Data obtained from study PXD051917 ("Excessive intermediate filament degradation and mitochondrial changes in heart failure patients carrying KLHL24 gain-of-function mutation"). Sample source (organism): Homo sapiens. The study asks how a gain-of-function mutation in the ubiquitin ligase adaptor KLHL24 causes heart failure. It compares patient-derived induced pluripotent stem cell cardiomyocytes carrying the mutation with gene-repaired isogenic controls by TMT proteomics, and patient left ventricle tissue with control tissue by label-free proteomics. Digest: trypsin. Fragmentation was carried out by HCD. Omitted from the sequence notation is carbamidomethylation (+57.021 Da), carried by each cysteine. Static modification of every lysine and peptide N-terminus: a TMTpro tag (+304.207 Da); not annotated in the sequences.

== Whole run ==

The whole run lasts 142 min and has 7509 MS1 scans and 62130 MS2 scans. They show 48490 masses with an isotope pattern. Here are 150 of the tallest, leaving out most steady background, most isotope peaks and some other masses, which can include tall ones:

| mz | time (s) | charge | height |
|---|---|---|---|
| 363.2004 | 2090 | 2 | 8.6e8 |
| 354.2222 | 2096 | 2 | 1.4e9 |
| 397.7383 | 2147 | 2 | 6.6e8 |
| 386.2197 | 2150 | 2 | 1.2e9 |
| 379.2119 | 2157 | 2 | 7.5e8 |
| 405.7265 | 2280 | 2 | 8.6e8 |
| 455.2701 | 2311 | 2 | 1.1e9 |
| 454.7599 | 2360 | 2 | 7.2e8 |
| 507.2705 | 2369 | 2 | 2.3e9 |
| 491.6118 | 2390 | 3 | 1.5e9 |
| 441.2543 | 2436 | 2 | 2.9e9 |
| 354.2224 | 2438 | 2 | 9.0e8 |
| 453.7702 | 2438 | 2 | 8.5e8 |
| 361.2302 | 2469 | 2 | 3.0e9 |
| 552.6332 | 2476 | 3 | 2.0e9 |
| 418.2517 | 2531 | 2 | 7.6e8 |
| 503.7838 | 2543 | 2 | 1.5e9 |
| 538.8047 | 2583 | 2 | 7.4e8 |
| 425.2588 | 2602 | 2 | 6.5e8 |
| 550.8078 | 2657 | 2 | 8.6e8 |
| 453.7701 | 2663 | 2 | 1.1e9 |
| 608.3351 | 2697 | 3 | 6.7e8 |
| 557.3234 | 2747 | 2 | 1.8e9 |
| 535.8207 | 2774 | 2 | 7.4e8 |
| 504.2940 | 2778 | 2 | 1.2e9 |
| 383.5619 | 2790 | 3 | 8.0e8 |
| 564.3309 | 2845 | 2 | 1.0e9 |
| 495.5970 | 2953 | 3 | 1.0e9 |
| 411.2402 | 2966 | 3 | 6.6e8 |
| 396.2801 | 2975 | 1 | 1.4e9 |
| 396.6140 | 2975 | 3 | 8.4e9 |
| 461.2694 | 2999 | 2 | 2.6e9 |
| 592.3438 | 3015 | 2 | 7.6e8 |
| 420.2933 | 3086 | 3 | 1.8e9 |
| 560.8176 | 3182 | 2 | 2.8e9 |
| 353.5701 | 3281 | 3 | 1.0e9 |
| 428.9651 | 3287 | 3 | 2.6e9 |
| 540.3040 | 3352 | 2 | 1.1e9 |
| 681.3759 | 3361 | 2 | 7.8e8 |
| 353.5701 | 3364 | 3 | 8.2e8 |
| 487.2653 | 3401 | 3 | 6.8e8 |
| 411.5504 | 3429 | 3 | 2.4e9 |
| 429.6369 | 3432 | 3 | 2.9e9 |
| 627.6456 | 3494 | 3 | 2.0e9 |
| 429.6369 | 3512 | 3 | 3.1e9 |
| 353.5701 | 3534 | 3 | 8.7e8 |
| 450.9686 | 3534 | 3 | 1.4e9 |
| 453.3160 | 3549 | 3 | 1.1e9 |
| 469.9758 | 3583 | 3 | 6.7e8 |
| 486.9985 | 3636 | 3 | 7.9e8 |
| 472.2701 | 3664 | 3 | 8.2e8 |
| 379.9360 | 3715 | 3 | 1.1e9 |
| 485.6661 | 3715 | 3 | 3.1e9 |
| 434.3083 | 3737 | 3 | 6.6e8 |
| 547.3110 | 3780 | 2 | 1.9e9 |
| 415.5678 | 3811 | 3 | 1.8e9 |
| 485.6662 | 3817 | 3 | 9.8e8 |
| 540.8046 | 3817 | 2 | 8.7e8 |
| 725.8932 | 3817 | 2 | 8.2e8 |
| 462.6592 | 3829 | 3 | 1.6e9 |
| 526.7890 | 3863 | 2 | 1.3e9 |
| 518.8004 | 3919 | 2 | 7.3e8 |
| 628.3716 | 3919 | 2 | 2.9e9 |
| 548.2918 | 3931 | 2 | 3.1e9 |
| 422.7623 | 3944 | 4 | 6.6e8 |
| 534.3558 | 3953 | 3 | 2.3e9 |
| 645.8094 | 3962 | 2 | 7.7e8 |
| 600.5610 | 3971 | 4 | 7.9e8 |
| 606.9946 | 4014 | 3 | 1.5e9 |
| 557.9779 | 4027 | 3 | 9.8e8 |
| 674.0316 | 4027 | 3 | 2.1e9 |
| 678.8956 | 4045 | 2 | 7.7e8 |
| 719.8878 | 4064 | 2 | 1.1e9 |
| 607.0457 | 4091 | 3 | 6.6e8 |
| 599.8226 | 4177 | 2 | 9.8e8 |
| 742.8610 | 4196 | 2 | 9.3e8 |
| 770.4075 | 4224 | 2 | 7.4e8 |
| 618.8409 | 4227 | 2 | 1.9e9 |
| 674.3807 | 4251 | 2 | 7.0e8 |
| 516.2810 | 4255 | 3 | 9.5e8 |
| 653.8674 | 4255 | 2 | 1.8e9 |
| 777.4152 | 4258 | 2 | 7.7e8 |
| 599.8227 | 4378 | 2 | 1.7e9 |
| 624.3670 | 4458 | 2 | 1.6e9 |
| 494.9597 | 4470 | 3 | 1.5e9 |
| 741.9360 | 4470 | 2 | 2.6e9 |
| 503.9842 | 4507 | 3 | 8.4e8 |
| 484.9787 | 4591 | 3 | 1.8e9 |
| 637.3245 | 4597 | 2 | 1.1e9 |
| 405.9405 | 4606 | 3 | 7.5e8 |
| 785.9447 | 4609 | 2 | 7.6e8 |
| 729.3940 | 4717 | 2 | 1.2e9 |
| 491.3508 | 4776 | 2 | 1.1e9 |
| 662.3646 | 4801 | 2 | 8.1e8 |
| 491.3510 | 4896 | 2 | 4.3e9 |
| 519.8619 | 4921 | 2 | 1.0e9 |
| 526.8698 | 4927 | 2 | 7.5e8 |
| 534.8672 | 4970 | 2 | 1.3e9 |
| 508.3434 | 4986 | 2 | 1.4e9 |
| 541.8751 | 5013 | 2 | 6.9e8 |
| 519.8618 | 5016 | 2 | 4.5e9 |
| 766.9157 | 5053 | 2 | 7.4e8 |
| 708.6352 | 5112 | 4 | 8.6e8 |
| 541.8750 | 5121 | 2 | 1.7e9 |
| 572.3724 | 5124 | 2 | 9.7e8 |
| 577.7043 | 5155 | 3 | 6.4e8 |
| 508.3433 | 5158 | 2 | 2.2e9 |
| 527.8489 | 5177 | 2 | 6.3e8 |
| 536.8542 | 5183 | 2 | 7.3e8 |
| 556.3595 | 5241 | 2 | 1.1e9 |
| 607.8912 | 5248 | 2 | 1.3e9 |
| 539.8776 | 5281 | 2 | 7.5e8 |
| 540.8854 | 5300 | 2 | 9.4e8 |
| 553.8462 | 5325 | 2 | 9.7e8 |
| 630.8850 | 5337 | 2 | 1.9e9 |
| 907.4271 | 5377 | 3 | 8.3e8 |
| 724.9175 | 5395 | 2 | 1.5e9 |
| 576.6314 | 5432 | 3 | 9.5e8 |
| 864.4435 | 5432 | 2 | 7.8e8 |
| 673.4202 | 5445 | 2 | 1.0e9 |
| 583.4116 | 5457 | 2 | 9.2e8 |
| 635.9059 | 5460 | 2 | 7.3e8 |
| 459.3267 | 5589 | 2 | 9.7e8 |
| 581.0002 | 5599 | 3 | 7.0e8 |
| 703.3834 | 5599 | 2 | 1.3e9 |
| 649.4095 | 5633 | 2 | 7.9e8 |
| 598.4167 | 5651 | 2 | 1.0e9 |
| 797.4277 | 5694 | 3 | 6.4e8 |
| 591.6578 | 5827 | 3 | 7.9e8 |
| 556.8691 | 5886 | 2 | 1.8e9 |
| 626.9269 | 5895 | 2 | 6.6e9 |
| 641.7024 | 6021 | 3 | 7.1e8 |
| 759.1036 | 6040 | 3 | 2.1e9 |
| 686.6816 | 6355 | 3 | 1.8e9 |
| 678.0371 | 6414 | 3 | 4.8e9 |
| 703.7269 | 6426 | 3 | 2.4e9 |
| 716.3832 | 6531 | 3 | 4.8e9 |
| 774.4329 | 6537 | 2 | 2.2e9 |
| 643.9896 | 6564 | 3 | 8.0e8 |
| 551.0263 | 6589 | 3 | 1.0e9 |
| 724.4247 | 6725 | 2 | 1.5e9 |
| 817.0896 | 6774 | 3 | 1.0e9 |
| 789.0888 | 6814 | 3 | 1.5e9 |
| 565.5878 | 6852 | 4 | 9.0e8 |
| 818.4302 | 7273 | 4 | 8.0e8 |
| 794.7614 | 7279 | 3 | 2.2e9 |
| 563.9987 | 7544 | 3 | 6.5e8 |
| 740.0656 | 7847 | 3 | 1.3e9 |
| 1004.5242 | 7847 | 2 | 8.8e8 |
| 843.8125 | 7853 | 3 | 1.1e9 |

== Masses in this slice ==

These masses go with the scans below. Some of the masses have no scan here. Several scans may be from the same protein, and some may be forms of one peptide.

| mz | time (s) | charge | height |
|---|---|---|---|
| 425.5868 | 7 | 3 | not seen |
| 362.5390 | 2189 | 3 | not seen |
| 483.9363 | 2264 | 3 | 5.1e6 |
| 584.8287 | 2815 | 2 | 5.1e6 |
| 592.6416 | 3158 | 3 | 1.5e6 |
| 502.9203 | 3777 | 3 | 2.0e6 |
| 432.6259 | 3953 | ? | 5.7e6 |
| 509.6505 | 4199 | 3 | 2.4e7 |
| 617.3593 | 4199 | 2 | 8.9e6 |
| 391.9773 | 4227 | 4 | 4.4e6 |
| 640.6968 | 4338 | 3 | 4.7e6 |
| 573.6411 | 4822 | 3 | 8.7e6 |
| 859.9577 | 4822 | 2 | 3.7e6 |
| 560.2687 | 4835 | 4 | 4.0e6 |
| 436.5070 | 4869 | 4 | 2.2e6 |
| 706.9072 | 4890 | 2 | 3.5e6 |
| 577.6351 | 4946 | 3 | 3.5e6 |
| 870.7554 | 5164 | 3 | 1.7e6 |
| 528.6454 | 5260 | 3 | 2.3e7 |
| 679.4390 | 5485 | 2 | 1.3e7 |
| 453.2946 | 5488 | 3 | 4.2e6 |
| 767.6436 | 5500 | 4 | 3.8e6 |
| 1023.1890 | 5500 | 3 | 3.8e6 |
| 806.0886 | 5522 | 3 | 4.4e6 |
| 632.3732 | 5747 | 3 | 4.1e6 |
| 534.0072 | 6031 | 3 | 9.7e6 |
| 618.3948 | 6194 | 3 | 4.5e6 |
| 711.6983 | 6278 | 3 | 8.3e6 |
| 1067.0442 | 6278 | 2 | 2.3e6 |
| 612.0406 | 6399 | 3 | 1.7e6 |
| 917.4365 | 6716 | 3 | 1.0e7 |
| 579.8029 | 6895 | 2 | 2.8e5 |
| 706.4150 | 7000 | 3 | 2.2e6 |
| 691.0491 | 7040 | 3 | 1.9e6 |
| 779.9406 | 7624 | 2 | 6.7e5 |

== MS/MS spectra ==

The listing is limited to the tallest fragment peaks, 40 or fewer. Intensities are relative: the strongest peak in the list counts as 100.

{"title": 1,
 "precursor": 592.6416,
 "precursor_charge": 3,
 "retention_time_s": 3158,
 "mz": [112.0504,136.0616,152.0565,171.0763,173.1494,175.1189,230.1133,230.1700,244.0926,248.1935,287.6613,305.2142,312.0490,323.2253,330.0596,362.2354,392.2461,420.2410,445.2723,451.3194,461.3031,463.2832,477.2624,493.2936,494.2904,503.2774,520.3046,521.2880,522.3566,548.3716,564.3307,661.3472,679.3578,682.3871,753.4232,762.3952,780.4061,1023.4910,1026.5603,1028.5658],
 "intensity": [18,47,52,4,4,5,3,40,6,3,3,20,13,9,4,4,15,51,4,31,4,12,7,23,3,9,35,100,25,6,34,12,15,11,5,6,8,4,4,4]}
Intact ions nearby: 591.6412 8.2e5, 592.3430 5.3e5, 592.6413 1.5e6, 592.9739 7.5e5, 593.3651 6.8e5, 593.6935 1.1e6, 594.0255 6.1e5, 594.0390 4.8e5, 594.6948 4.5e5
Best hit: GTESTQDACAK
Estimated probability: 0.99
From: Ankyrin repeat and SAM domain-containing protein 1A (ANKS1A, Q92625) (or a close relative)
Assignments:
  305.2142 intact tag
  362.2354 b1
  445.2723 b2-H2O
  451.3194 y1
  463.2832 b2
  522.3566 y2
  564.3307 a3
  661.3472 b4-H2O
  679.3578 b4
  682.3871 y3
  753.4232 y4
  762.3952 b5-H2O
  780.4061 b5
  1023.4910 b7

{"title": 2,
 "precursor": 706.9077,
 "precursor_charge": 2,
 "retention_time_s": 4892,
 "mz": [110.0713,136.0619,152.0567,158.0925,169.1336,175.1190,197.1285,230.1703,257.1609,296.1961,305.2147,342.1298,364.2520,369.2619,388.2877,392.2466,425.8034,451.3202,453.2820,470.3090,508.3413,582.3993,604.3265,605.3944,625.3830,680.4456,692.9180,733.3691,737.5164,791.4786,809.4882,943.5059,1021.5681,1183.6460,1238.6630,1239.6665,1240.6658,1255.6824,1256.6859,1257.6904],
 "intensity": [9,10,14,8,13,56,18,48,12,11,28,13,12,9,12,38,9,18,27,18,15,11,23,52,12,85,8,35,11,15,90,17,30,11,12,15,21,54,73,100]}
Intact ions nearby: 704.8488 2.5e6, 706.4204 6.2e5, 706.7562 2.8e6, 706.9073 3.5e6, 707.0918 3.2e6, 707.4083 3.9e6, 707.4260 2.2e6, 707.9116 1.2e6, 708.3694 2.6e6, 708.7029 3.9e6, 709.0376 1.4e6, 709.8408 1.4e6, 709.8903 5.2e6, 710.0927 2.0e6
Best hit: SPDEPLPVVR
Estimated probability: 0.99
From: Probable ATP-dependent RNA helicase DDX28 (DDX28, Q9NUL7)
Assignments:
  158.0925 y1-NH3
  169.1336 int PV-CO
  175.1190 y1
  197.1285 int PV
  257.1609 y2-NH3
  296.1961 int PVV
  305.2147 intact tag
  342.1298 int PDE
  364.2520 a1
  392.2466 b1
  453.2820 y4-NH3
  470.3090 y4
  604.3265 b3
  680.4456 y6
  733.3691 b4
  791.4786 y7-H2O
  809.4882 y7
  943.5059 b6
  1021.5681 y9

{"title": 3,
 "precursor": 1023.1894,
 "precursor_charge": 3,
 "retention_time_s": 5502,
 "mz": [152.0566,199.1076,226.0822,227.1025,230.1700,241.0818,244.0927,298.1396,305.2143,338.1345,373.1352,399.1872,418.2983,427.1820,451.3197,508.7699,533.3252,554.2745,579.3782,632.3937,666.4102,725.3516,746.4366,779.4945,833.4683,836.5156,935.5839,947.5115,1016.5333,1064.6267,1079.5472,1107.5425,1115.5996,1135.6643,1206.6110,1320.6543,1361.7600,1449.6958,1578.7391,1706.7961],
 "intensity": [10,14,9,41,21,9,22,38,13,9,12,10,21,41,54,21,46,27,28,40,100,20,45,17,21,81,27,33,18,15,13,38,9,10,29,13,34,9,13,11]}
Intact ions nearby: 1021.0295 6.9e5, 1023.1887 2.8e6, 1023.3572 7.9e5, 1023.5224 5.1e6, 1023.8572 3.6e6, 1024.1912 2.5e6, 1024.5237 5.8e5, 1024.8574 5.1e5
Best hit: LDVNSNCVNEEQPEAEVGISQK
Estimated probability: 0.99
From: Ankyrin repeat and MYND domain-containing protein 2 (ANKMY2, Q8IV38)
Assignments:
  199.1076 int PE-CO
  226.0822 int NE-H2O
  227.1025 int PE
  244.0927 int NE
  298.1396 int PEA
  305.2143 intact tag
  373.1352 int NEE
  418.2983 b1
  427.1820 int PEAE
  451.3197 y1
  533.3252 b2
  579.3782 y2
  632.3937 b3
  666.4102 y3
  746.4366 b4
  779.4945 y4
  833.4683 b5
  836.5156 y5
  935.5839 y6
  947.5115 b6
  1064.6267 y7
  1079.5472 a7
  1107.5425 b7
  1135.6643 y8
  1206.6110 b8
  1320.6543 b9
  1361.7600 y10
  1449.6958 b10
  1578.7391 b11
  1706.7961 b12

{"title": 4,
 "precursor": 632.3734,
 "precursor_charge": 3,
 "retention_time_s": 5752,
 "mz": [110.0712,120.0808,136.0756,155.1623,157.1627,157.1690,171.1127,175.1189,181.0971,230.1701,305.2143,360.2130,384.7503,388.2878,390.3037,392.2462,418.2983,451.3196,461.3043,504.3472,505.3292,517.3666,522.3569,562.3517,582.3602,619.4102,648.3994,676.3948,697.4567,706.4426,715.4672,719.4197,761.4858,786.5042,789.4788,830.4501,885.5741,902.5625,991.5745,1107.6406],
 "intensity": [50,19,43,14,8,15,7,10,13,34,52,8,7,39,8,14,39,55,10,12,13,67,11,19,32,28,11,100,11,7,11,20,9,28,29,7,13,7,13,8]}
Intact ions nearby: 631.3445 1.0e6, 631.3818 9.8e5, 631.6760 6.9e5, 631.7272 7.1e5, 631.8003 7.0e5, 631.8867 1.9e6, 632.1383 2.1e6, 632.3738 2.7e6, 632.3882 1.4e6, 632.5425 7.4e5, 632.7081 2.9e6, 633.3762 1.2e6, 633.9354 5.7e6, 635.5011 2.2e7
Best hit: LVPTAVYQHMK
Estimated probability: 0.99
From: PH-interacting protein (PHIP, Q8WWQ0)
Assignments:
  110.0712 imm(H)
  136.0756 imm(Y)
  171.1127 int AV
  305.2143 intact tag
  360.2130 y3^2
  390.3037 a1
  418.2983 b1
  451.3196 y1
  517.3666 b2
  582.3602 y2
  697.4567 b4-H2O
  715.4672 b4
  719.4197 y3
  786.5042 b5
  830.4501 y4-NH3
  885.5741 b6
Looks chimeric with: SLGNILQAKPTSSPAK (4+, m/z 631.89): b2 505.3292, y2 522.3569, b3 562.3517, y3 619.4102, b4 676.3948, y4 706.4426, b5 789.4788, b6 902.5625, y7 991.5745

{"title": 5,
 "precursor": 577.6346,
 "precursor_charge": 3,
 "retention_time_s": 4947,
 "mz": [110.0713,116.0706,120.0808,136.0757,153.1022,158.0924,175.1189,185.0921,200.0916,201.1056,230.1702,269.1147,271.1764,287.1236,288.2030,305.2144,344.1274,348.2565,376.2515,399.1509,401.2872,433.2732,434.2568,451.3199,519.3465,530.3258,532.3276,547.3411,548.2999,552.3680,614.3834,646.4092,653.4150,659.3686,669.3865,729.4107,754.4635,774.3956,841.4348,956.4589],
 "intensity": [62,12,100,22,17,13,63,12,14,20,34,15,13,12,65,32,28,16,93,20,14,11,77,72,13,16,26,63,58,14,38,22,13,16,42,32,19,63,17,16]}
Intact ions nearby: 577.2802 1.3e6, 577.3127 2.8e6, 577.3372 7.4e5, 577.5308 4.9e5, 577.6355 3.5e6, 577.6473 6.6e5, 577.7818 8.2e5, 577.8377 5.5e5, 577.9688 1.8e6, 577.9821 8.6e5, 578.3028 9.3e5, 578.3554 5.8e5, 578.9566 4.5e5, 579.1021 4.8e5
Best hit: APGEDPMDYK
Estimated probability: 0.99
From: RAC-beta serine/threonine-protein kinase (AKT2, P31751)
Assignments:
  136.0757 imm(Y)
  305.2144 intact tag
  344.1274 int DPM
  348.2565 a1
  376.2515 b1
  399.1509 int PGED
  451.3199 y1
  530.3258 b3
  614.3834 y2
  659.3686 b4
  729.4107 y3
  774.3956 b5
Looks chimeric with: EIVQDGDHMIIR (3+, m/z 577.31): y1 175.1189, y2 288.2030, y3 401.2872, y4 532.3276, b2 547.3411, b3 646.4092, y5 669.3865, y7 841.4348, y8 956.4589

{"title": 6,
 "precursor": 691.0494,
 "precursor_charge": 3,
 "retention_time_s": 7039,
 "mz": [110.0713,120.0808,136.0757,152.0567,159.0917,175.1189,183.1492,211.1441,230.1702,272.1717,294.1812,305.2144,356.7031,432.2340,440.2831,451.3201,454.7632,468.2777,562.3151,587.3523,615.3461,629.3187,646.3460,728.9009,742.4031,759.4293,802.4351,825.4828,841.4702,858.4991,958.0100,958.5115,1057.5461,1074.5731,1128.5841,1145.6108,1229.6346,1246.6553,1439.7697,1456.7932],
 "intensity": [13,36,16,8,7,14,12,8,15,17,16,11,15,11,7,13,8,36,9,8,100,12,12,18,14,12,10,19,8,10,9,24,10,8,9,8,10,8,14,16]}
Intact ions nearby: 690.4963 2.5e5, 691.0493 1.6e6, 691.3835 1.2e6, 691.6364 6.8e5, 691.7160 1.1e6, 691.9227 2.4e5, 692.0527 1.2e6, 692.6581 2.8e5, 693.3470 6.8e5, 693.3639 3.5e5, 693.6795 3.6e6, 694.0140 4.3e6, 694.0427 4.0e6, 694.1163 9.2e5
Best hit: YFPLTASEVLSMRPR
Estimated probability: 0.99
From: Ankyrin repeat and SAM domain-containing protein 1A (ANKS1A, Q92625)
Assignments:
  120.0808 imm(F)
  136.0757 imm(Y)
  175.1189 y1
  183.1492 int PL-CO
  211.1441 int PL
  272.1717 y2
  305.2144 intact tag
  440.2831 a1
  468.2777 b1
  587.3523 a2
  615.3461 b2
  629.3187 y5-NH3
  646.3460 y5
  728.9009 y13^2
  742.4031 y6-NH3
  759.4293 y6
  802.4351 y14^2
  825.4828 b4
  841.4702 y7-NH3
  858.4991 y7
  1057.5461 y9-NH3
  1074.5731 y9
  1128.5841 y10-NH3
  1145.6108 y10
  1229.6346 y11-NH3
  1246.6553 y11
  1439.7697 y13-NH3
  1456.7932 y13

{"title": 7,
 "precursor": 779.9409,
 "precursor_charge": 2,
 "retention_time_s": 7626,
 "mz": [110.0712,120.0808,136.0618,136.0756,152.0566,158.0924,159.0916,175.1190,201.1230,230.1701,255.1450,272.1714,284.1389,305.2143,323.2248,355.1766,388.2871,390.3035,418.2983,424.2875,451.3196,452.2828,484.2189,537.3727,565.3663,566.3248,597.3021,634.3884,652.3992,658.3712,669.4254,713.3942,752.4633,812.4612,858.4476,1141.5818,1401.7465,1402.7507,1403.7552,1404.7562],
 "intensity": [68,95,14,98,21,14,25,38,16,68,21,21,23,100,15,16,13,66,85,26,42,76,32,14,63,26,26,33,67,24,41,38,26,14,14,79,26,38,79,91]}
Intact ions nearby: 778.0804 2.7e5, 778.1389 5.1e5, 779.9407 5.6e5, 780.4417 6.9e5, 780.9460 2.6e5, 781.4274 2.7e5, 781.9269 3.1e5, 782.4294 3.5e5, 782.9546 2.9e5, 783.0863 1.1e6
Best hit: LPWAELICPR
Estimated probability: 0.99
From: Rho guanine nucleotide exchange factor 40 (ARHGEF40, Q8TER5)
Assignments:
  158.0924 y1-NH3
  159.0916 imm(W)
  175.1190 y1
  255.1450 y2-NH3
  272.1714 y2
  305.2143 intact tag
  355.1766 int PWA
  390.3035 a1
  418.2983 b1
  484.2189 int PWAE
  597.3021 int PWAEL
  658.3712 y5
  858.4476 y7
  1141.5818 y9

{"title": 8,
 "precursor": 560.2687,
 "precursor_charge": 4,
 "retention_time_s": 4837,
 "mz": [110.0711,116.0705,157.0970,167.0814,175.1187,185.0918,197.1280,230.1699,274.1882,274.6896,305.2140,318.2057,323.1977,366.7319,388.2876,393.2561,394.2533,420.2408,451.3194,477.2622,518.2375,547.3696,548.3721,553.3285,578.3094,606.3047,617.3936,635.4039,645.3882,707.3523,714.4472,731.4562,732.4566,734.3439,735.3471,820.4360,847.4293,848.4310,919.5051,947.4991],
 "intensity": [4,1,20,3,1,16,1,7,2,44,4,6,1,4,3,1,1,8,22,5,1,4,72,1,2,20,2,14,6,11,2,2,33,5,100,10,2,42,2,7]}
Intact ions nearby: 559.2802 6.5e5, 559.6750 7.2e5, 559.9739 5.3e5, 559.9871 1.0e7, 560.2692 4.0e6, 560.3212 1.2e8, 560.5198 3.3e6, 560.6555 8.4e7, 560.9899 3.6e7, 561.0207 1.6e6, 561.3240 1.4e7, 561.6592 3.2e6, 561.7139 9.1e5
Best hit: TFHVDSPDEREEWMR
Estimated probability: 0.60
From: RAC-beta serine/threonine-protein kinase (AKT2, P31751), if the peptide is right
Assignments:
  110.0711 imm(H)
  175.1187 y1
  305.2140 intact tag
  518.2375 y7^2
  553.3285 b2
Looks chimeric with: DGEEIVPSPK (3+, m/z 560.32): y1 451.3194, b2 477.2622, y2 548.3721, b3 606.3047, y3 635.4039, y4 732.4566, b4 735.3471, b5 848.4310, b6 947.4991

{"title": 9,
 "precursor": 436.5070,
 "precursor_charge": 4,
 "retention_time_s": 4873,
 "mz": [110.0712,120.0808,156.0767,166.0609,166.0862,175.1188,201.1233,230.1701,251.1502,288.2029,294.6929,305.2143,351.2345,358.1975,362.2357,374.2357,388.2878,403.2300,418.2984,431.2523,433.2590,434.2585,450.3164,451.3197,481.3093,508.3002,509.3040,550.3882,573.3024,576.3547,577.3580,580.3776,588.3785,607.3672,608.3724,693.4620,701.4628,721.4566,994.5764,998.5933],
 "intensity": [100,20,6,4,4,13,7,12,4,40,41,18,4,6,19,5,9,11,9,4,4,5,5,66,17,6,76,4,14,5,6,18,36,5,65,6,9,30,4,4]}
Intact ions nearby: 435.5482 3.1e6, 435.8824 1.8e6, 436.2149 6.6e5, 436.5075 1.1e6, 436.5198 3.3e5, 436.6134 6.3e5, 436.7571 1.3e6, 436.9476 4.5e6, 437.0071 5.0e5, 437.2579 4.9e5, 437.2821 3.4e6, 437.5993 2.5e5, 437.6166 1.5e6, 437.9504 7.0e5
Best hit: LHCIMPHVK
Estimated probability: 0.60
From: Probable ATP-dependent RNA helicase DDX28 (DDX28, Q9NUL7), if the peptide is right
Assignments:
  110.0712 imm(H)
  305.2143 intact tag
  358.1975 b3^2
  418.2984 b1
  451.3197 y1
  550.3882 y2

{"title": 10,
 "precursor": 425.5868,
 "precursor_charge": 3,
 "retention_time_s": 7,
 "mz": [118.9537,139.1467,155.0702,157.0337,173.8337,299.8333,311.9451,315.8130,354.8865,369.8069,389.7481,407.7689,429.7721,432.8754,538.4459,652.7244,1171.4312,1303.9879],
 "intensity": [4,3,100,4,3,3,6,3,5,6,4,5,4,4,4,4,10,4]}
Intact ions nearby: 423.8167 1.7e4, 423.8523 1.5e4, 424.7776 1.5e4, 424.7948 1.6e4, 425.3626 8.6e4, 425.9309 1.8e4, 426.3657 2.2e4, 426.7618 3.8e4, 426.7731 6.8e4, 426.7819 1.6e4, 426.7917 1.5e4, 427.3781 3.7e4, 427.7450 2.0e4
Best hit: unknown

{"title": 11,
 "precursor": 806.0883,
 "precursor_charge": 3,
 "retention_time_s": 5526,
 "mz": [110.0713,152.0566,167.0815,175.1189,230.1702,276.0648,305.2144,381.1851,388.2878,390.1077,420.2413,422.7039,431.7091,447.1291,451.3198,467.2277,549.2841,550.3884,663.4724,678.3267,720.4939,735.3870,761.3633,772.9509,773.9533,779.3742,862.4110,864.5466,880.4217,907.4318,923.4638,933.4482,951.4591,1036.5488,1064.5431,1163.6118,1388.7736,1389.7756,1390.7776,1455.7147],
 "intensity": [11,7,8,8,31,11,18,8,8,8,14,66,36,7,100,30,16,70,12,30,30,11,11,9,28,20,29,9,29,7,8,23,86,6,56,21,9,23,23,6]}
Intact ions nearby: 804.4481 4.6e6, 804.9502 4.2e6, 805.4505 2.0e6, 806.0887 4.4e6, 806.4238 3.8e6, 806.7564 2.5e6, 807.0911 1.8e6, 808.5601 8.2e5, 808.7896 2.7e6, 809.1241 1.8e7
Best hit: EDETTALVCDNGSGLVK
Estimated probability: 0.98
From: Actin, alpha skeletal muscle (ACTA1, P68133)
Assignments:
  276.0648 int CD
  305.2144 intact tag
  390.1077 int CDN
  447.1291 int CDNG
  451.3198 y1
  549.2841 b2
  550.3884 y2
  663.4724 y3
  678.3267 b3
  720.4939 y4
  761.3633 b4-H2O
  779.3742 b4
  862.4110 b5-H2O
  864.5466 y6
  880.4217 b5
  923.4638 a6
  933.4482 b6-H2O
  951.4591 b6
  1036.5488 a7
  1064.5431 b7
  1163.6118 b8

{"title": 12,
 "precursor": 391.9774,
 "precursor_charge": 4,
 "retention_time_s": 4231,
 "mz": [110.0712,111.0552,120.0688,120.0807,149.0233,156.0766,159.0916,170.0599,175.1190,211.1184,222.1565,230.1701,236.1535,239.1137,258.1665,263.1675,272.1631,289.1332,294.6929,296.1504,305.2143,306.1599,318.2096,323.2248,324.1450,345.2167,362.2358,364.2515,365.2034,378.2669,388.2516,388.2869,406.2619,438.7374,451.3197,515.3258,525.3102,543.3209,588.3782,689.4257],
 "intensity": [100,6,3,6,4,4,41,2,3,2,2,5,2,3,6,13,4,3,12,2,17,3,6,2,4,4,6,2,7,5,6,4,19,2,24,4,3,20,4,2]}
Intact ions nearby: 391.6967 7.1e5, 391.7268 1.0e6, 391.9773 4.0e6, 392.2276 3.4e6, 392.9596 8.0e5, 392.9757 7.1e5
Best hit: THWFTHK
Estimated probability: 0.99
From: Ankyrin repeat and MYND domain-containing protein 2 (ANKMY2, Q8IV38)
Assignments:
  110.0712 imm(H)
  120.0807 imm(F)
  159.0916 imm(W)
  211.1184 int TH-CO
  239.1137 int TH
  272.1631 b2^2
  294.6929 y2^2
  296.1504 int HW-CO
  305.2143 intact tag
  324.1450 int HW
  345.2167 y3^2
  365.2034 b3^2
  378.2669 a1
  406.2619 b1
  438.7374 b4^2
  451.3197 y1
  515.3258 a2
  525.3102 b2-H2O
  543.3209 b2
  588.3782 y2
  689.4257 y3

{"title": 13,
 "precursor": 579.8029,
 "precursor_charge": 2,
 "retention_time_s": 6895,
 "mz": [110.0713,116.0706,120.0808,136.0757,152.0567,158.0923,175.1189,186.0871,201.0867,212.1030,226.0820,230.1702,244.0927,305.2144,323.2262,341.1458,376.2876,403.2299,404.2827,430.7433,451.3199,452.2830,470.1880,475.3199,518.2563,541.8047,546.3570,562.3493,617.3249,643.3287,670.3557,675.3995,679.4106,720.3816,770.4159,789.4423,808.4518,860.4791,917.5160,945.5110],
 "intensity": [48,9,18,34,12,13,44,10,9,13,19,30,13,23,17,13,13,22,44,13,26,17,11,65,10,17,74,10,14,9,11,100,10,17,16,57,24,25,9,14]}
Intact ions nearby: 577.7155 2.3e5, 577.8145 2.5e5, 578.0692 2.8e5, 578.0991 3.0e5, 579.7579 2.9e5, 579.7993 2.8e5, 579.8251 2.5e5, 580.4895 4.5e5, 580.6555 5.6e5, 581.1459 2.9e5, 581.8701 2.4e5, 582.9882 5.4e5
Best hit: none found

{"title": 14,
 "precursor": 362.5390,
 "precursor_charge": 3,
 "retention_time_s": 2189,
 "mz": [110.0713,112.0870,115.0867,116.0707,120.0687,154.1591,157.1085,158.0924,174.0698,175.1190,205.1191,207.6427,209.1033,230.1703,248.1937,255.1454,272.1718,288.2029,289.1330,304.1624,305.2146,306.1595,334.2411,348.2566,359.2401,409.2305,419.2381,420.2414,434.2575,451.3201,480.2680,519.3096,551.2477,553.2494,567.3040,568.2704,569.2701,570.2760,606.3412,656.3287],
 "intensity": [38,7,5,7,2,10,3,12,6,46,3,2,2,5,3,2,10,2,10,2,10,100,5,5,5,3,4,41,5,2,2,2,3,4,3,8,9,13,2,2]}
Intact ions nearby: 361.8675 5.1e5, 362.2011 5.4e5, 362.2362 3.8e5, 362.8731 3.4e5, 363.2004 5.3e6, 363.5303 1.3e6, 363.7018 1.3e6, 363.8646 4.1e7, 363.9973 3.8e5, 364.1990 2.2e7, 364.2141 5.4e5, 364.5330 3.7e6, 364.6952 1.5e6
Best hit: DVSAHPR
Estimated probability: 0.99
From: UPF0561 protein C2orf68 (C2orf68, Q2NKX9)
Assignments:
  110.0713 imm(H)
  112.0870 imm(R-NH3)
  157.1085 y1-H2O
  158.0924 y1-NH3
  175.1190 y1
  205.1191 y3^2
  209.1033 int AH
  255.1454 y2-NH3
  272.1718 y2
  305.2146 intact tag
  409.2305 y3
  420.2414 b1
  480.2680 y4
  519.3096 b2
  567.3040 y5
  606.3412 b3

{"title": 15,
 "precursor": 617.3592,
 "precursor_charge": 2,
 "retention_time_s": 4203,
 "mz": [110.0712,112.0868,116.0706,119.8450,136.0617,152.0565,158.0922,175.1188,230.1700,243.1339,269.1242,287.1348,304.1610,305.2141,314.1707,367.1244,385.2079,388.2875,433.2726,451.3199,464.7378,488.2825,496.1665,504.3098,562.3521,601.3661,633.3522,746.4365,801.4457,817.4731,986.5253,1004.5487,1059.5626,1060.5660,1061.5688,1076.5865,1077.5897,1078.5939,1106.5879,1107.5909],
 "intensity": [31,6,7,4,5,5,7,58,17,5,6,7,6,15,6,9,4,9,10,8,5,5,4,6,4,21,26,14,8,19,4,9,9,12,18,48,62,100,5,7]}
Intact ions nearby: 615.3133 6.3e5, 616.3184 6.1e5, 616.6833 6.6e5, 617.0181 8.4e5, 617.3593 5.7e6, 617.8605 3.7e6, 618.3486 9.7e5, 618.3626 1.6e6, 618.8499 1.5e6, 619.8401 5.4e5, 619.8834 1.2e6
Best hit: QAELAIER
Estimated probability: 0.99
From: Phosphatidylinositol 4-kinase type 2-alpha (PI4K2A, Q9BTU6)
Assignments:
  112.0868 imm(R-NH3)
  158.0922 y1-NH3
  175.1188 y1
  287.1348 y2-NH3
  304.1610 y2
  305.2141 intact tag
  314.1707 int AEL
  385.2079 int AELA
  433.2726 b1
  488.2825 y4
  504.3098 b2
  601.3661 y5
  633.3522 b3
  746.4365 b4
  801.4457 y7
  817.4731 b5

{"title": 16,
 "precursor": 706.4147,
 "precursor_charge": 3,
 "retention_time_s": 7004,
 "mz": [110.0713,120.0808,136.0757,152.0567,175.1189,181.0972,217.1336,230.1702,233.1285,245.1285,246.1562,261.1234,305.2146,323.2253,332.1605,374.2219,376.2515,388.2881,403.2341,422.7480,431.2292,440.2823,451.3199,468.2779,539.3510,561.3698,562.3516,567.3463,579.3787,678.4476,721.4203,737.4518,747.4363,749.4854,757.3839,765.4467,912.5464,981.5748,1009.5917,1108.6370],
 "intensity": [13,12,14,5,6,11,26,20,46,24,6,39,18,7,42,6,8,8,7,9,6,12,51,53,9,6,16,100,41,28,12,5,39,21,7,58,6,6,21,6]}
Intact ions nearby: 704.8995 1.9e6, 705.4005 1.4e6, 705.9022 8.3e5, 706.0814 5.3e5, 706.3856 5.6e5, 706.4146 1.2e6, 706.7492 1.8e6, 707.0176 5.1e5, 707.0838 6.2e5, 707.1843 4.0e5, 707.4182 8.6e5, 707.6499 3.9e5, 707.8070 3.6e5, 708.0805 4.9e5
Best hit: YVPTPFVPYAVQK
Estimated probability: 0.99
From: Glucose 1,6-bisphosphate synthase (PGM2L1, Q6PCE3)
Assignments:
  120.0808 imm(F)
  136.0757 imm(Y)
  217.1336 int PF-CO
  233.1285 int PY-CO
  245.1285 int PF
  261.1234 int PY
  305.2146 intact tag
  332.1605 int PYA
  431.2292 int VPYA
  440.2823 a1
  451.3199 y1
  468.2779 b1
  539.3510 a2
  561.3698 y2-H2O
  562.3516 y2-NH3
  567.3463 b2
  579.3787 y2
  678.4476 y3
  737.4518 a4
  747.4363 b4-H2O
  749.4854 y4
  765.4467 b4
  912.5464 y5
  1009.5917 y6
  1108.6370 b7

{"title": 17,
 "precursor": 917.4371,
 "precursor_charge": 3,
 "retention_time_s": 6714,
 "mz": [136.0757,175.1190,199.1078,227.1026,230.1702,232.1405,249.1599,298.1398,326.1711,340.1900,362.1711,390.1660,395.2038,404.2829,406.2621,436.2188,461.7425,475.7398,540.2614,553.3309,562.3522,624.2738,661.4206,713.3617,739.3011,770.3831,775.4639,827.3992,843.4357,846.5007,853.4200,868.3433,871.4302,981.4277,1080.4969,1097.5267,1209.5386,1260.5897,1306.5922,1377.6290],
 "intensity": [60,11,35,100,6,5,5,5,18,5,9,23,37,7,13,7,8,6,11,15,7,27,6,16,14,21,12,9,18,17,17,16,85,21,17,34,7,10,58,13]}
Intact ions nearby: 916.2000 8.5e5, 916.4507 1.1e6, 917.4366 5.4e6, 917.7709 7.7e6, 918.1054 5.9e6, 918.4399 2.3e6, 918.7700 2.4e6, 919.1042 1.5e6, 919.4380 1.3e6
Best hit: TFCGTPEYLAPEVLEDNDYGR
Estimated probability: 0.99
From: RAC-beta serine/threonine-protein kinase (AKT2, P31751) (or a close relative)
Assignments:
  136.0757 imm(Y)
  175.1190 y1
  199.1078 int TP
  227.1026 int PE
  232.1405 y2
  298.1398 int APE
  326.1711 int PEV
  390.1660 int PEY
  395.2038 y3
  406.2621 b1
  553.3309 b2
  624.2738 y5
  713.3617 b3
  739.3011 y6
  770.3831 b4
  827.3992 y14^2
  843.4357 a5
  853.4200 b5-H2O
  868.3433 y7
  871.4302 b5
  981.4277 y8
  1080.4969 y9
  1097.5267 b7
  1209.5386 y10
  1260.5897 b8
  1306.5922 y11
  1377.6290 y12

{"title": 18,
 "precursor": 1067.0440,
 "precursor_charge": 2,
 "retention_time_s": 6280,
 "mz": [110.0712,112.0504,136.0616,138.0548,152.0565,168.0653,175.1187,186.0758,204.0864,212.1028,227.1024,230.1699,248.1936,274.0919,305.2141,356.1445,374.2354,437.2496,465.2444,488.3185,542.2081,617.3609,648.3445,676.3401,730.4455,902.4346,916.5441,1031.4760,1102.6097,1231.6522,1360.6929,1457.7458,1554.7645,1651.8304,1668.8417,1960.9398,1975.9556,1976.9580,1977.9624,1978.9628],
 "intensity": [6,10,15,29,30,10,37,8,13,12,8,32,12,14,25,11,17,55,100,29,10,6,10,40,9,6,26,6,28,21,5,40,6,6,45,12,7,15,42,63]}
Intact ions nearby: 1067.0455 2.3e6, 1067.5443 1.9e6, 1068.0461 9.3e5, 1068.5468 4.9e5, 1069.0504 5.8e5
Best hit: CPNPEEGESVLELSLR
Estimated probability: 0.99
From: Glucose 1,6-bisphosphate synthase (PGM2L1, Q6PCE3)
Assignments:
  175.1187 y1
  212.1028 int PN
  227.1024 int PE
  305.2141 intact tag
  356.1445 int PEE
  437.2496 a1
  465.2444 b1
  488.3185 y4
  542.2081 int PEEGE
  617.3609 y5
  648.3445 a3
  676.3401 b3
  730.4455 y6
  902.4346 b5
  916.5441 y8
  1031.4760 b6
  1102.6097 y10
  1231.6522 y11
  1360.6929 y12
  1457.7458 y13
  1554.7645 y14-NH3
  1668.8417 y15

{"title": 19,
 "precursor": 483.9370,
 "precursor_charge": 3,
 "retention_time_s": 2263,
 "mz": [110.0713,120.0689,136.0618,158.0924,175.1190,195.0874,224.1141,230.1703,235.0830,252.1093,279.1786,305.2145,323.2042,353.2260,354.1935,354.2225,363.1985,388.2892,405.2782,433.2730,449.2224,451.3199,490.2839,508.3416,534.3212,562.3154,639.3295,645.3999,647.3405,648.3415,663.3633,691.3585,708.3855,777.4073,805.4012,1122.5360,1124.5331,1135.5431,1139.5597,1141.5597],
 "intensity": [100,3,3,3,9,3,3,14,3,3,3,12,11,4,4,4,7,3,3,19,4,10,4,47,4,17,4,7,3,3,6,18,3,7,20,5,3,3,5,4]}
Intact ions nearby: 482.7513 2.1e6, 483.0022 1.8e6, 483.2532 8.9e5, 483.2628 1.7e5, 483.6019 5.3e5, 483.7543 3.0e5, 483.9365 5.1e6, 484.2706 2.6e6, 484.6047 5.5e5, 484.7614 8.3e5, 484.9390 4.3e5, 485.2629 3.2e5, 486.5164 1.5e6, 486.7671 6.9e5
Best hit: QEENHGK
Estimated probability: 0.99
From: Ankyrin repeat and MYND domain-containing protein 2 (ANKMY2, Q8IV38)
Assignments:
  110.0713 imm(H)
  195.0874 int HG
  224.1141 int NH-CO
  252.1093 int NH
  305.2145 intact tag
  323.2042 y3^2
  405.2782 a1
  433.2730 b1
  451.3199 y1
  508.3416 y2
  534.3212 a2
  562.3154 b2
  645.3999 y3
  663.3633 a3
  691.3585 b3
  777.4073 a4
  805.4012 b4

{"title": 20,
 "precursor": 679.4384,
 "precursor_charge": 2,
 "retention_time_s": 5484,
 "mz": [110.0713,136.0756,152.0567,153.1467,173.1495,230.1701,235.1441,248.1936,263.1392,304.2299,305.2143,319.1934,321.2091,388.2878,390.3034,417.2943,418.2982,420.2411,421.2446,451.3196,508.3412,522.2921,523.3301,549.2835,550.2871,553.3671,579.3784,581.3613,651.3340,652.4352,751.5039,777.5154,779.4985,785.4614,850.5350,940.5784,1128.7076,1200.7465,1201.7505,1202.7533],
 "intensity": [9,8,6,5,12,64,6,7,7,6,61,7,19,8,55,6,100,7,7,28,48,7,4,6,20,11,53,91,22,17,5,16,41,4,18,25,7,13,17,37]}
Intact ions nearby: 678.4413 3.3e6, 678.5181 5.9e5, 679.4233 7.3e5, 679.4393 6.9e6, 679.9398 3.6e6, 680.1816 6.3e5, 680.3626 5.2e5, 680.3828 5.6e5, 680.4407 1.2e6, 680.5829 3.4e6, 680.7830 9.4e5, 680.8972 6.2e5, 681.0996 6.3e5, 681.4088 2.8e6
Best hit: IYVVAGK
Estimated probability: 0.98
From: Kelch-like protein 41 (KLHL41, O60662)
Assignments:
  136.0756 imm(Y)
  235.1441 int YV-CO
  263.1392 int YV
  305.2143 intact tag
  390.3034 a1
  418.2982 b1
  451.3196 y1
  508.3412 y2
  553.3671 a2
  579.3784 y3
  581.3613 b2
  652.4352 a3
  751.5039 a4
  777.5154 y5
  779.4985 b4
  850.5350 b5
  940.5784 y6

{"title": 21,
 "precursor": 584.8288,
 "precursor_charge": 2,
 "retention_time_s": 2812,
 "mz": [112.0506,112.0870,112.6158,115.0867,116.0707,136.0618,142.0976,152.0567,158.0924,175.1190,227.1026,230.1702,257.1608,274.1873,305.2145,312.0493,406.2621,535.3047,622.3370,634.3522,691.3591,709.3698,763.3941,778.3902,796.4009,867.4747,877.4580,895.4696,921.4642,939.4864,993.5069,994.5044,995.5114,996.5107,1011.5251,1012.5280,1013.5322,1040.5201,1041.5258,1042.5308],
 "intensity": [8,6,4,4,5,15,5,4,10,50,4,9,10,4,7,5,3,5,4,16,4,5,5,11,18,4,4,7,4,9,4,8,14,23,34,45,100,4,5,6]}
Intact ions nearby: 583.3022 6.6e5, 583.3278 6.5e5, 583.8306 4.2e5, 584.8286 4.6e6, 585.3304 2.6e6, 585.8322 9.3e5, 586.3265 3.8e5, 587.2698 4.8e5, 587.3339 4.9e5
Best hit: TESSSVVR
Estimated probability: 0.99
From: PH-interacting protein (PHIP, Q8WWQ0)
Assignments:
  112.0870 imm(R-NH3)
  158.0924 y1-NH3
  175.1190 y1
  257.1608 y2-NH3
  274.1873 y2
  305.2145 intact tag
  406.2621 b1
  535.3047 b2
  622.3370 b3
  634.3522 y6
  691.3591 b4-H2O
  709.3698 b4
  763.3941 y7
  778.3902 b5-H2O
  796.4009 b5
  867.4747 a6
  877.4580 b6-H2O
  895.4696 b6

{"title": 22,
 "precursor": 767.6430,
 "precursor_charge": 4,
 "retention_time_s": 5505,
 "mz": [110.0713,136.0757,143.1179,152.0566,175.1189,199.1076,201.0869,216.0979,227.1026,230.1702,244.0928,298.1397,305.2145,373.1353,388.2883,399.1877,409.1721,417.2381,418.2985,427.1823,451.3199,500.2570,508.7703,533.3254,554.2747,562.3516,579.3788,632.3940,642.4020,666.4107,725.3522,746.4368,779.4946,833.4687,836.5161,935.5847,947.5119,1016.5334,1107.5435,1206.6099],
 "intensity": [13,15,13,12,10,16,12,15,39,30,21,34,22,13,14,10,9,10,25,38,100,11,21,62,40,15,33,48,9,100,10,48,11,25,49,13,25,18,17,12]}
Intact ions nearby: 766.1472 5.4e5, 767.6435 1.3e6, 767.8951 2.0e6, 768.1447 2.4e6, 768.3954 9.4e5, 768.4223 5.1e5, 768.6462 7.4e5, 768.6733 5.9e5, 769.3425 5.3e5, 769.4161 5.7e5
Same neutral mass as scan 3, at another charge and at about the same time. Shared peaks include that scan's b7, b8, y1, y2, y3, y4, y5 and y6.
Best hit: LDVNSNCVNEEQPEAEVGISQK
Estimated probability: 0.99
From: Ankyrin repeat and MYND domain-containing protein 2 (ANKMY2, Q8IV38)
Assignments:
  199.1076 int PE-CO
  201.0869 int EA
  216.0979 int SQ
  227.1026 int PE
  244.0928 int NE
  298.1397 int PEA
  305.2145 intact tag
  373.1353 int NEE
  418.2985 b1
  427.1823 int PEAE
  451.3199 y1
  533.3254 b2
  562.3516 y2-NH3
  579.3788 y2
  632.3940 b3
  666.4107 y3
  746.4368 b4
  779.4946 y4
  833.4687 b5
  836.5161 y5
  935.5847 y6
  947.5119 b6
  1107.5435 b7
  1206.6099 b8

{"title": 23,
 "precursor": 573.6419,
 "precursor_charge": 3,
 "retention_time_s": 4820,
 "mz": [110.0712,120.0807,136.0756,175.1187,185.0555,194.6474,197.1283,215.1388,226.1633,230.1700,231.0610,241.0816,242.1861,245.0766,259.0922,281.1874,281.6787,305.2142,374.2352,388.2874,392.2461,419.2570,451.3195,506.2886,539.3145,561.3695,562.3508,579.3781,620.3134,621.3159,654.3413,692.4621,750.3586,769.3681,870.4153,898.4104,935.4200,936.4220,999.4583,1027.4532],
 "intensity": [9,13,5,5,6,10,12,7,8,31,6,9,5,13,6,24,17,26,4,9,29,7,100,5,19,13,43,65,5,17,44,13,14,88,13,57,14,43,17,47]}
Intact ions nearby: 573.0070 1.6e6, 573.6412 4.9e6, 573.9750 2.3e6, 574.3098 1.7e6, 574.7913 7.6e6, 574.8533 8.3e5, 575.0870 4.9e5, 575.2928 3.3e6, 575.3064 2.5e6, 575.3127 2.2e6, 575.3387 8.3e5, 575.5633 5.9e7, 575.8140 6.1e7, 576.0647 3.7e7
Best hit: SFDDEEIQK
Estimated probability: 0.99
From: A-kinase anchor protein 8 (AKAP8, O43823)
Assignments:
  120.0807 imm(F)
  226.1633 y1^2
  231.0610 int DD
  241.0816 int EE-H2O
  245.0766 int DE
  259.0922 int EE
  281.6787 y2-NH3^2
  305.2142 intact tag
  392.2461 b1
  451.3195 y1
  539.3145 b2
  561.3695 y2-H2O
  562.3508 y2-NH3
  579.3781 y2
  654.3413 b3
  692.4621 y3
  769.3681 b4
  870.4153 a5
  898.4104 b5
  999.4583 a6
  1027.4532 b6

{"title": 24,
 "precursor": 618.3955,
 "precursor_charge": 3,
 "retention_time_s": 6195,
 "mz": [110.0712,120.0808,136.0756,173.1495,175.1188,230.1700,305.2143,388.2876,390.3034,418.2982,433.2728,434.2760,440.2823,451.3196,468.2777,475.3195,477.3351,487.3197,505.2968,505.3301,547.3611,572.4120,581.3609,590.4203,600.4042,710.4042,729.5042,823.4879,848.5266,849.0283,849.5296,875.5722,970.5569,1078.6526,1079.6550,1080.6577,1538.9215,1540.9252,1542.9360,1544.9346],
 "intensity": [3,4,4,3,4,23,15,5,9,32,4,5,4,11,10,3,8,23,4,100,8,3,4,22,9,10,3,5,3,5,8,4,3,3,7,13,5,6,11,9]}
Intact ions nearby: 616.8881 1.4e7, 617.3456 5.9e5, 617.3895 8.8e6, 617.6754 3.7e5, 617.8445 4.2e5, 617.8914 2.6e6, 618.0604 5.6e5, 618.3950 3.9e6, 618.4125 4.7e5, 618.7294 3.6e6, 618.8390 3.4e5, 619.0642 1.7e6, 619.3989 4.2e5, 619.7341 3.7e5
Best hit: LYELFKK
Estimated probability: 0.99
From: Phosphatidylinositol 4-kinase type 2-alpha (PI4K2A, Q9BTU6)
Assignments:
  120.0808 imm(F)
  136.0756 imm(Y)
  305.2143 intact tag
  390.3034 a1
  418.2982 b1
  451.3196 y1
  581.3609 b2
  710.4042 b3
  823.4879 b4
  970.5569 b5

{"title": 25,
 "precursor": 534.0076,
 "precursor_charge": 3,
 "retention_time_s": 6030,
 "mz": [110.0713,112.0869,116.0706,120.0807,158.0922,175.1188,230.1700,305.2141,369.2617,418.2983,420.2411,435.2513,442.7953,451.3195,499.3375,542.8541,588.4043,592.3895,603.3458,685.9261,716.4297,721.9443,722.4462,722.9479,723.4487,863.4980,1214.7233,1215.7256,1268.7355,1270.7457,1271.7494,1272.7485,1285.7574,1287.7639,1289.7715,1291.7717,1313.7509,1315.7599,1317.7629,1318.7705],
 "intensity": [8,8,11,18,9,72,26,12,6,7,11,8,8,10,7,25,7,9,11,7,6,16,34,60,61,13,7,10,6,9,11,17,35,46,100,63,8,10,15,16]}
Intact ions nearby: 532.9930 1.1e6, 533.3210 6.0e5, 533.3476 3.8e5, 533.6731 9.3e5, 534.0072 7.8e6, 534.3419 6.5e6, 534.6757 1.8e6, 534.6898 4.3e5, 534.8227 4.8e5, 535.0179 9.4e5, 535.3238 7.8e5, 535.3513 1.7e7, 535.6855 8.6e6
Best hit: KFLSVLER
Estimated probability: 0.99
From: Epoxide hydrolase 1 (EPHX1, P07099)
Assignments:
  112.0869 imm(R-NH3)
  120.0807 imm(F)
  158.0922 y1-NH3
  175.1188 y1
  305.2141 intact tag
  369.2617 b1^2
  442.7953 b2^2
  499.3375 b3^2
  542.8541 b4^2
  592.3895 b5^2
  603.3458 y5
  716.4297 y6
  863.4980 y7

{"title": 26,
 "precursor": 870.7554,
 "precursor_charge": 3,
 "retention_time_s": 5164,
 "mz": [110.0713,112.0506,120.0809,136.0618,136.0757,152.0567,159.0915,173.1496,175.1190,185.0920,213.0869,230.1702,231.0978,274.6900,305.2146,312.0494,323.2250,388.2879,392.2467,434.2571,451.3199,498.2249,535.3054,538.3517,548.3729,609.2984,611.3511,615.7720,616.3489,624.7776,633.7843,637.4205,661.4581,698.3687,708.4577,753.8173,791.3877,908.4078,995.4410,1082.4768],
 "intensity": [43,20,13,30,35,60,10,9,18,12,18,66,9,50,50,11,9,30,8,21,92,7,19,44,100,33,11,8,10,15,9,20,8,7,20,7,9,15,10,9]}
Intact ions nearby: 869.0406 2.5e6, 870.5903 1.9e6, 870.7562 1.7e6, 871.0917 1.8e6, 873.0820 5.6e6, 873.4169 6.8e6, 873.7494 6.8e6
Best hit: CGSPSDSSTTEEMEVAVSK as its M+1 isotope
Estimated probability: 0.90
From: RAC-beta serine/threonine-protein kinase (AKT2, P31751)
Assignments:
  305.2146 intact tag
  451.3199 y1
  538.3517 y2
  609.2984 b3
  637.4205 y3
  708.4577 y4
  908.4078 b6
  995.4410 b7
  1082.4768 b8

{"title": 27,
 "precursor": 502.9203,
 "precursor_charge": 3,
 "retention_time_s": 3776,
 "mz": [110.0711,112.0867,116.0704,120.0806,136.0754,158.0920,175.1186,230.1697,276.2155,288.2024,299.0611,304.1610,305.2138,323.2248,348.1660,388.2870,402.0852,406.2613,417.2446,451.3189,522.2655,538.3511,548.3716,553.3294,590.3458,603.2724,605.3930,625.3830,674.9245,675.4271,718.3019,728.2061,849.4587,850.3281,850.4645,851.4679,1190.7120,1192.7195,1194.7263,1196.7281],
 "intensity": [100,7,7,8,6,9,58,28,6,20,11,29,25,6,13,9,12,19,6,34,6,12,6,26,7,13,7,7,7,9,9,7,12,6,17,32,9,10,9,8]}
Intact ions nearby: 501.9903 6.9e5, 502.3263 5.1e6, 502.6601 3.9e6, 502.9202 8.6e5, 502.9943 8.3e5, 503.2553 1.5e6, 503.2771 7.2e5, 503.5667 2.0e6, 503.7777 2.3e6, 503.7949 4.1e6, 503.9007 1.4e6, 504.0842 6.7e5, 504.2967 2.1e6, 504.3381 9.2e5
Best hit: TFHVDSPDER
Estimated probability: 0.99
From: RAC-beta serine/threonine-protein kinase (AKT2, P31751)
Assignments:
  110.0711 imm(H)
  112.0867 imm(R-NH3)
  120.0806 imm(F)
  158.0920 y1-NH3
  175.1186 y1
  304.1610 y2
  305.2138 intact tag
  406.2613 b1
  553.3294 b2
  603.2724 y5
  718.3019 y6

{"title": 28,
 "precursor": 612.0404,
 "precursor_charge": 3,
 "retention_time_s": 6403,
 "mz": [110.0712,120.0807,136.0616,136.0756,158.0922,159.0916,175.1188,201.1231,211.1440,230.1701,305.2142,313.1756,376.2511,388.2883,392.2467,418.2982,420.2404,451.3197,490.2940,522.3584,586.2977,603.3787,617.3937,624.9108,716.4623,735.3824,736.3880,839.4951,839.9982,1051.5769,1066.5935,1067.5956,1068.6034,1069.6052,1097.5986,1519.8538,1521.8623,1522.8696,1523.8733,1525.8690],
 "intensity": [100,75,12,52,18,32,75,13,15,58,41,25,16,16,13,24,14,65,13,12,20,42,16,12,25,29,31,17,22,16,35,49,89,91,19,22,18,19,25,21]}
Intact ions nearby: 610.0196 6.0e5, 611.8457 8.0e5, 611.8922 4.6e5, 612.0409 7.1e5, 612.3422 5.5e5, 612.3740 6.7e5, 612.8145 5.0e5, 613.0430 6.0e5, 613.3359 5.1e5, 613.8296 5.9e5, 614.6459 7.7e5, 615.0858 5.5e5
Best hit: KAVVLEYFTR
Estimated probability: 0.75
Alternatives: ALGIGVYPVRMVVR, probability 0.05
From: Ribonuclease P protein subunit p29 (POP4, O95707), if the peptide is right
Assignments, taking the likeliest candidate:
  120.0807 imm(F)
  136.0756 imm(Y)
  158.0922 y1-NH3
  175.1188 y1
  305.2142 intact tag
  586.2977 y4
  624.9108 b6^2
  1097.5986 y9

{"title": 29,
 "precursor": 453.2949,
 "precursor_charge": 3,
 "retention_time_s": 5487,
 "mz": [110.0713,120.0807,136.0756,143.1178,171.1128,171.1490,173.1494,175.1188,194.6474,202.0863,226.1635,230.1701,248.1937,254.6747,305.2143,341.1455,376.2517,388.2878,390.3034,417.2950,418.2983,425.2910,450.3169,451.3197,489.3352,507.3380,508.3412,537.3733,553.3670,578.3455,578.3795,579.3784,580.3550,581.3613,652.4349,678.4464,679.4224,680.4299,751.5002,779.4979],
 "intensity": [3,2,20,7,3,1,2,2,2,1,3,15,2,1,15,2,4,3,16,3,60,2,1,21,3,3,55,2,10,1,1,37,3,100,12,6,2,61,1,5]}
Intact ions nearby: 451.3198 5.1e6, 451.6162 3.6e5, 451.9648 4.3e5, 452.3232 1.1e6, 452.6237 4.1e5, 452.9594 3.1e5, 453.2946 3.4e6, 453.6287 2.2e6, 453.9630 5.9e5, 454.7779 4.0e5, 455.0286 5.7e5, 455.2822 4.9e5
The same neutral mass as scan 20, at another charge and at about the same time. Recurring here: that scan's b1, b2, b4, y1, y2 and y3.
Best hit: IYVVAGK
Estimated probability: 0.99
From: Kelch-like protein 41 (KLHL41, O60662)
Assignments:
  136.0756 imm(Y)
  143.1178 int VA-CO
  171.1128 int VA
  226.1635 y1^2
  254.6747 y2^2
  305.2143 intact tag
  390.3034 a1
  418.2983 b1
  451.3197 y1
  508.3412 y2
  553.3670 a2
  579.3784 y3
  581.3613 b2
  652.4349 a3
  678.4464 y4
  680.4299 b3
  751.5002 a4
  779.4979 b4

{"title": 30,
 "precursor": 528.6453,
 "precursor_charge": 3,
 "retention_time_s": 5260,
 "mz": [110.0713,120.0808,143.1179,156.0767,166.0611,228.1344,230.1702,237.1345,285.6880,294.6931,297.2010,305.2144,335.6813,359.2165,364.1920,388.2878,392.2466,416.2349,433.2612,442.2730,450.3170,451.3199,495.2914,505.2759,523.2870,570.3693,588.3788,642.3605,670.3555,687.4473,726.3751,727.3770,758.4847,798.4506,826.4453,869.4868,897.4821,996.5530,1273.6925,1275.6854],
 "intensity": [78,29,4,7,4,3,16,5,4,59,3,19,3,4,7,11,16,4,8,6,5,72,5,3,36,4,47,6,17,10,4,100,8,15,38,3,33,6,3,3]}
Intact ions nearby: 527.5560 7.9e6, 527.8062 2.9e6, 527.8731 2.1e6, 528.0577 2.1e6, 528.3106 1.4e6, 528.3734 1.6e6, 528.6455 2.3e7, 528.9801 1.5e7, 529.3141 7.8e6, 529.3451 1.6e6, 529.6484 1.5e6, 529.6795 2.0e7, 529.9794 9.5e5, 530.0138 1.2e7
Best hit: SMFGVAVHK
Estimated probability: 0.99
From: Kelch-like protein 41 (KLHL41, O60662)
Assignments:
  110.0713 imm(H)
  120.0808 imm(F)
  228.1344 int GVA
  237.1345 int VH
  294.6931 y2^2
  305.2144 intact tag
  392.2466 b1
  451.3199 y1
  495.2914 a2
  505.2759 b2-H2O
  523.2870 b2
  570.3693 y2-H2O
  588.3788 y2
  642.3605 a3
  670.3555 b3
  687.4473 y3
  727.3770 b4
  758.4847 y4
  798.4506 a5
  826.4453 b5
  869.4868 a6
  897.4821 b6
  996.5530 b7

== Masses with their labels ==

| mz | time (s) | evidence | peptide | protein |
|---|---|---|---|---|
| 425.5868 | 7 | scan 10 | unknown | - |
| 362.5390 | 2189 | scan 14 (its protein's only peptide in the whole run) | DVSAHPR | C2orf68 (rests on one peptide) |
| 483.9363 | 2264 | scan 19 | QEENHGK | ANKMY2 |
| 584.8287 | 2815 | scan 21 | TESSSVVR | PHIP |
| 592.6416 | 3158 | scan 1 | GTESTQDACAK | ANKS1A (or a close relative) |
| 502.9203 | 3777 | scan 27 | TFHVDSPDER | AKT2 |
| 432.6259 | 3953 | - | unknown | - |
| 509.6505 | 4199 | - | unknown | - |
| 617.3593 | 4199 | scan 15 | QAELAIER | PI4K2A |
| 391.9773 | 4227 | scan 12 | THWFTHK | ANKMY2 |
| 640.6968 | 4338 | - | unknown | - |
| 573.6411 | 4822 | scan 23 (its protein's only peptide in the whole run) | SFDDEEIQK | AKAP8 (rests on one peptide) |
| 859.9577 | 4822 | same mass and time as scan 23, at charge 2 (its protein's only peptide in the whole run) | SFDDEEIQK | AKAP8 (rests on one peptide) |
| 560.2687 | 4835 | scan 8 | TFHVDSPDEREEWMR (uncertain) | AKT2, if the peptide is right |
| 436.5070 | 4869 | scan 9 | LHCIMPHVK (uncertain) | DDX28, if the peptide is right |
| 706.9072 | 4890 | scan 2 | SPDEPLPVVR | DDX28 |
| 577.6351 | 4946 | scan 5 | APGEDPMDYK | AKT2 |
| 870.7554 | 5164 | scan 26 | CGSPSDSSTTEEMEVAVSK as its M+1 isotope | AKT2 |
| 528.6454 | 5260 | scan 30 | SMFGVAVHK | KLHL41 |
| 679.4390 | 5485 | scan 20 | IYVVAGK | KLHL41 |
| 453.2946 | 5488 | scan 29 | IYVVAGK | KLHL41 |
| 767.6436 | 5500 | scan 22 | LDVNSNCVNEEQPEAEVGISQK | ANKMY2 |
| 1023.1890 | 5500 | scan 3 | LDVNSNCVNEEQPEAEVGISQK | ANKMY2 |
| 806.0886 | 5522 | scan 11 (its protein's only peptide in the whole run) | EDETTALVCDNGSGLVK | ACTA1 (rests on one peptide) |
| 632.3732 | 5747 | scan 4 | LVPTAVYQHMK | PHIP |
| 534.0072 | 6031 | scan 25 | KFLSVLER | EPHX1 |
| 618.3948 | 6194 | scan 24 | LYELFKK | PI4K2A |
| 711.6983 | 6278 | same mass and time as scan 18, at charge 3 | CPNPEEGESVLELSLR | PGM2L1 |
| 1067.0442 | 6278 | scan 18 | CPNPEEGESVLELSLR | PGM2L1 |
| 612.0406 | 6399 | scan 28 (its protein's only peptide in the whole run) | KAVVLEYFTR (uncertain) | POP4, if the peptide is right (rests on one peptide) |
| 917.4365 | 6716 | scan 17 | TFCGTPEYLAPEVLEDNDYGR | AKT2 (or a close relative) |
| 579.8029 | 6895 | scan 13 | unknown | - |
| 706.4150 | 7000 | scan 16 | YVPTPFVPYAVQK | PGM2L1 |
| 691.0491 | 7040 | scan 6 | YFPLTASEVLSMRPR | ANKS1A |
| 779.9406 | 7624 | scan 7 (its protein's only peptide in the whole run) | LPWAELICPR | ARHGEF40 (rests on one peptide) |

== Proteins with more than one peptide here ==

- Scans 1 and 6: 2 peptides of Ankyrin repeat and SAM domain-containing protein 1A (ANKS1A, Q92625). These scans cover residues 427-441 and 957-967 of its 1134 residues. 1 of the peptides could also come from a close relative.
- Scans 3, 12, 19 and 22: 3 peptides of Ankyrin repeat and MYND domain-containing protein 2 (ANKMY2, Q8IV38). These scans cover residues 348-354 and 377-405 of its 441 residues.
- Scans 4 and 21: 2 peptides of PH-interacting protein (PHIP, Q8WWQ0). These scans cover residues 164-174 and 1498-1505 of its 1821 residues.
- Scans 5, 17, 26 and 27: 4 peptides of RAC-beta serine/threonine-protein kinase (AKT2, P31751). These scans cover residues 87-96, 114-142 and 309-329 of its 481 residues. 1 of the peptides could also come from a close relative. Scan 8 may belong here too.
- Scans 15 and 24: 2 peptides of Phosphatidylinositol 4-kinase type 2-alpha (PI4K2A, Q9BTU6). These scans cover residues 116-123 and 401-407 of its 479 residues.
- Scans 16 and 18: 2 peptides of Glucose 1,6-bisphosphate synthase (PGM2L1, Q6PCE3). These scans cover residues 151-163 and 303-318 of its 622 residues.
- Scans 20, 29 and 30: 2 peptides of Kelch-like protein 41 (KLHL41, O60662). These scans cover residues 400-406 and 486-494 of its 606 residues.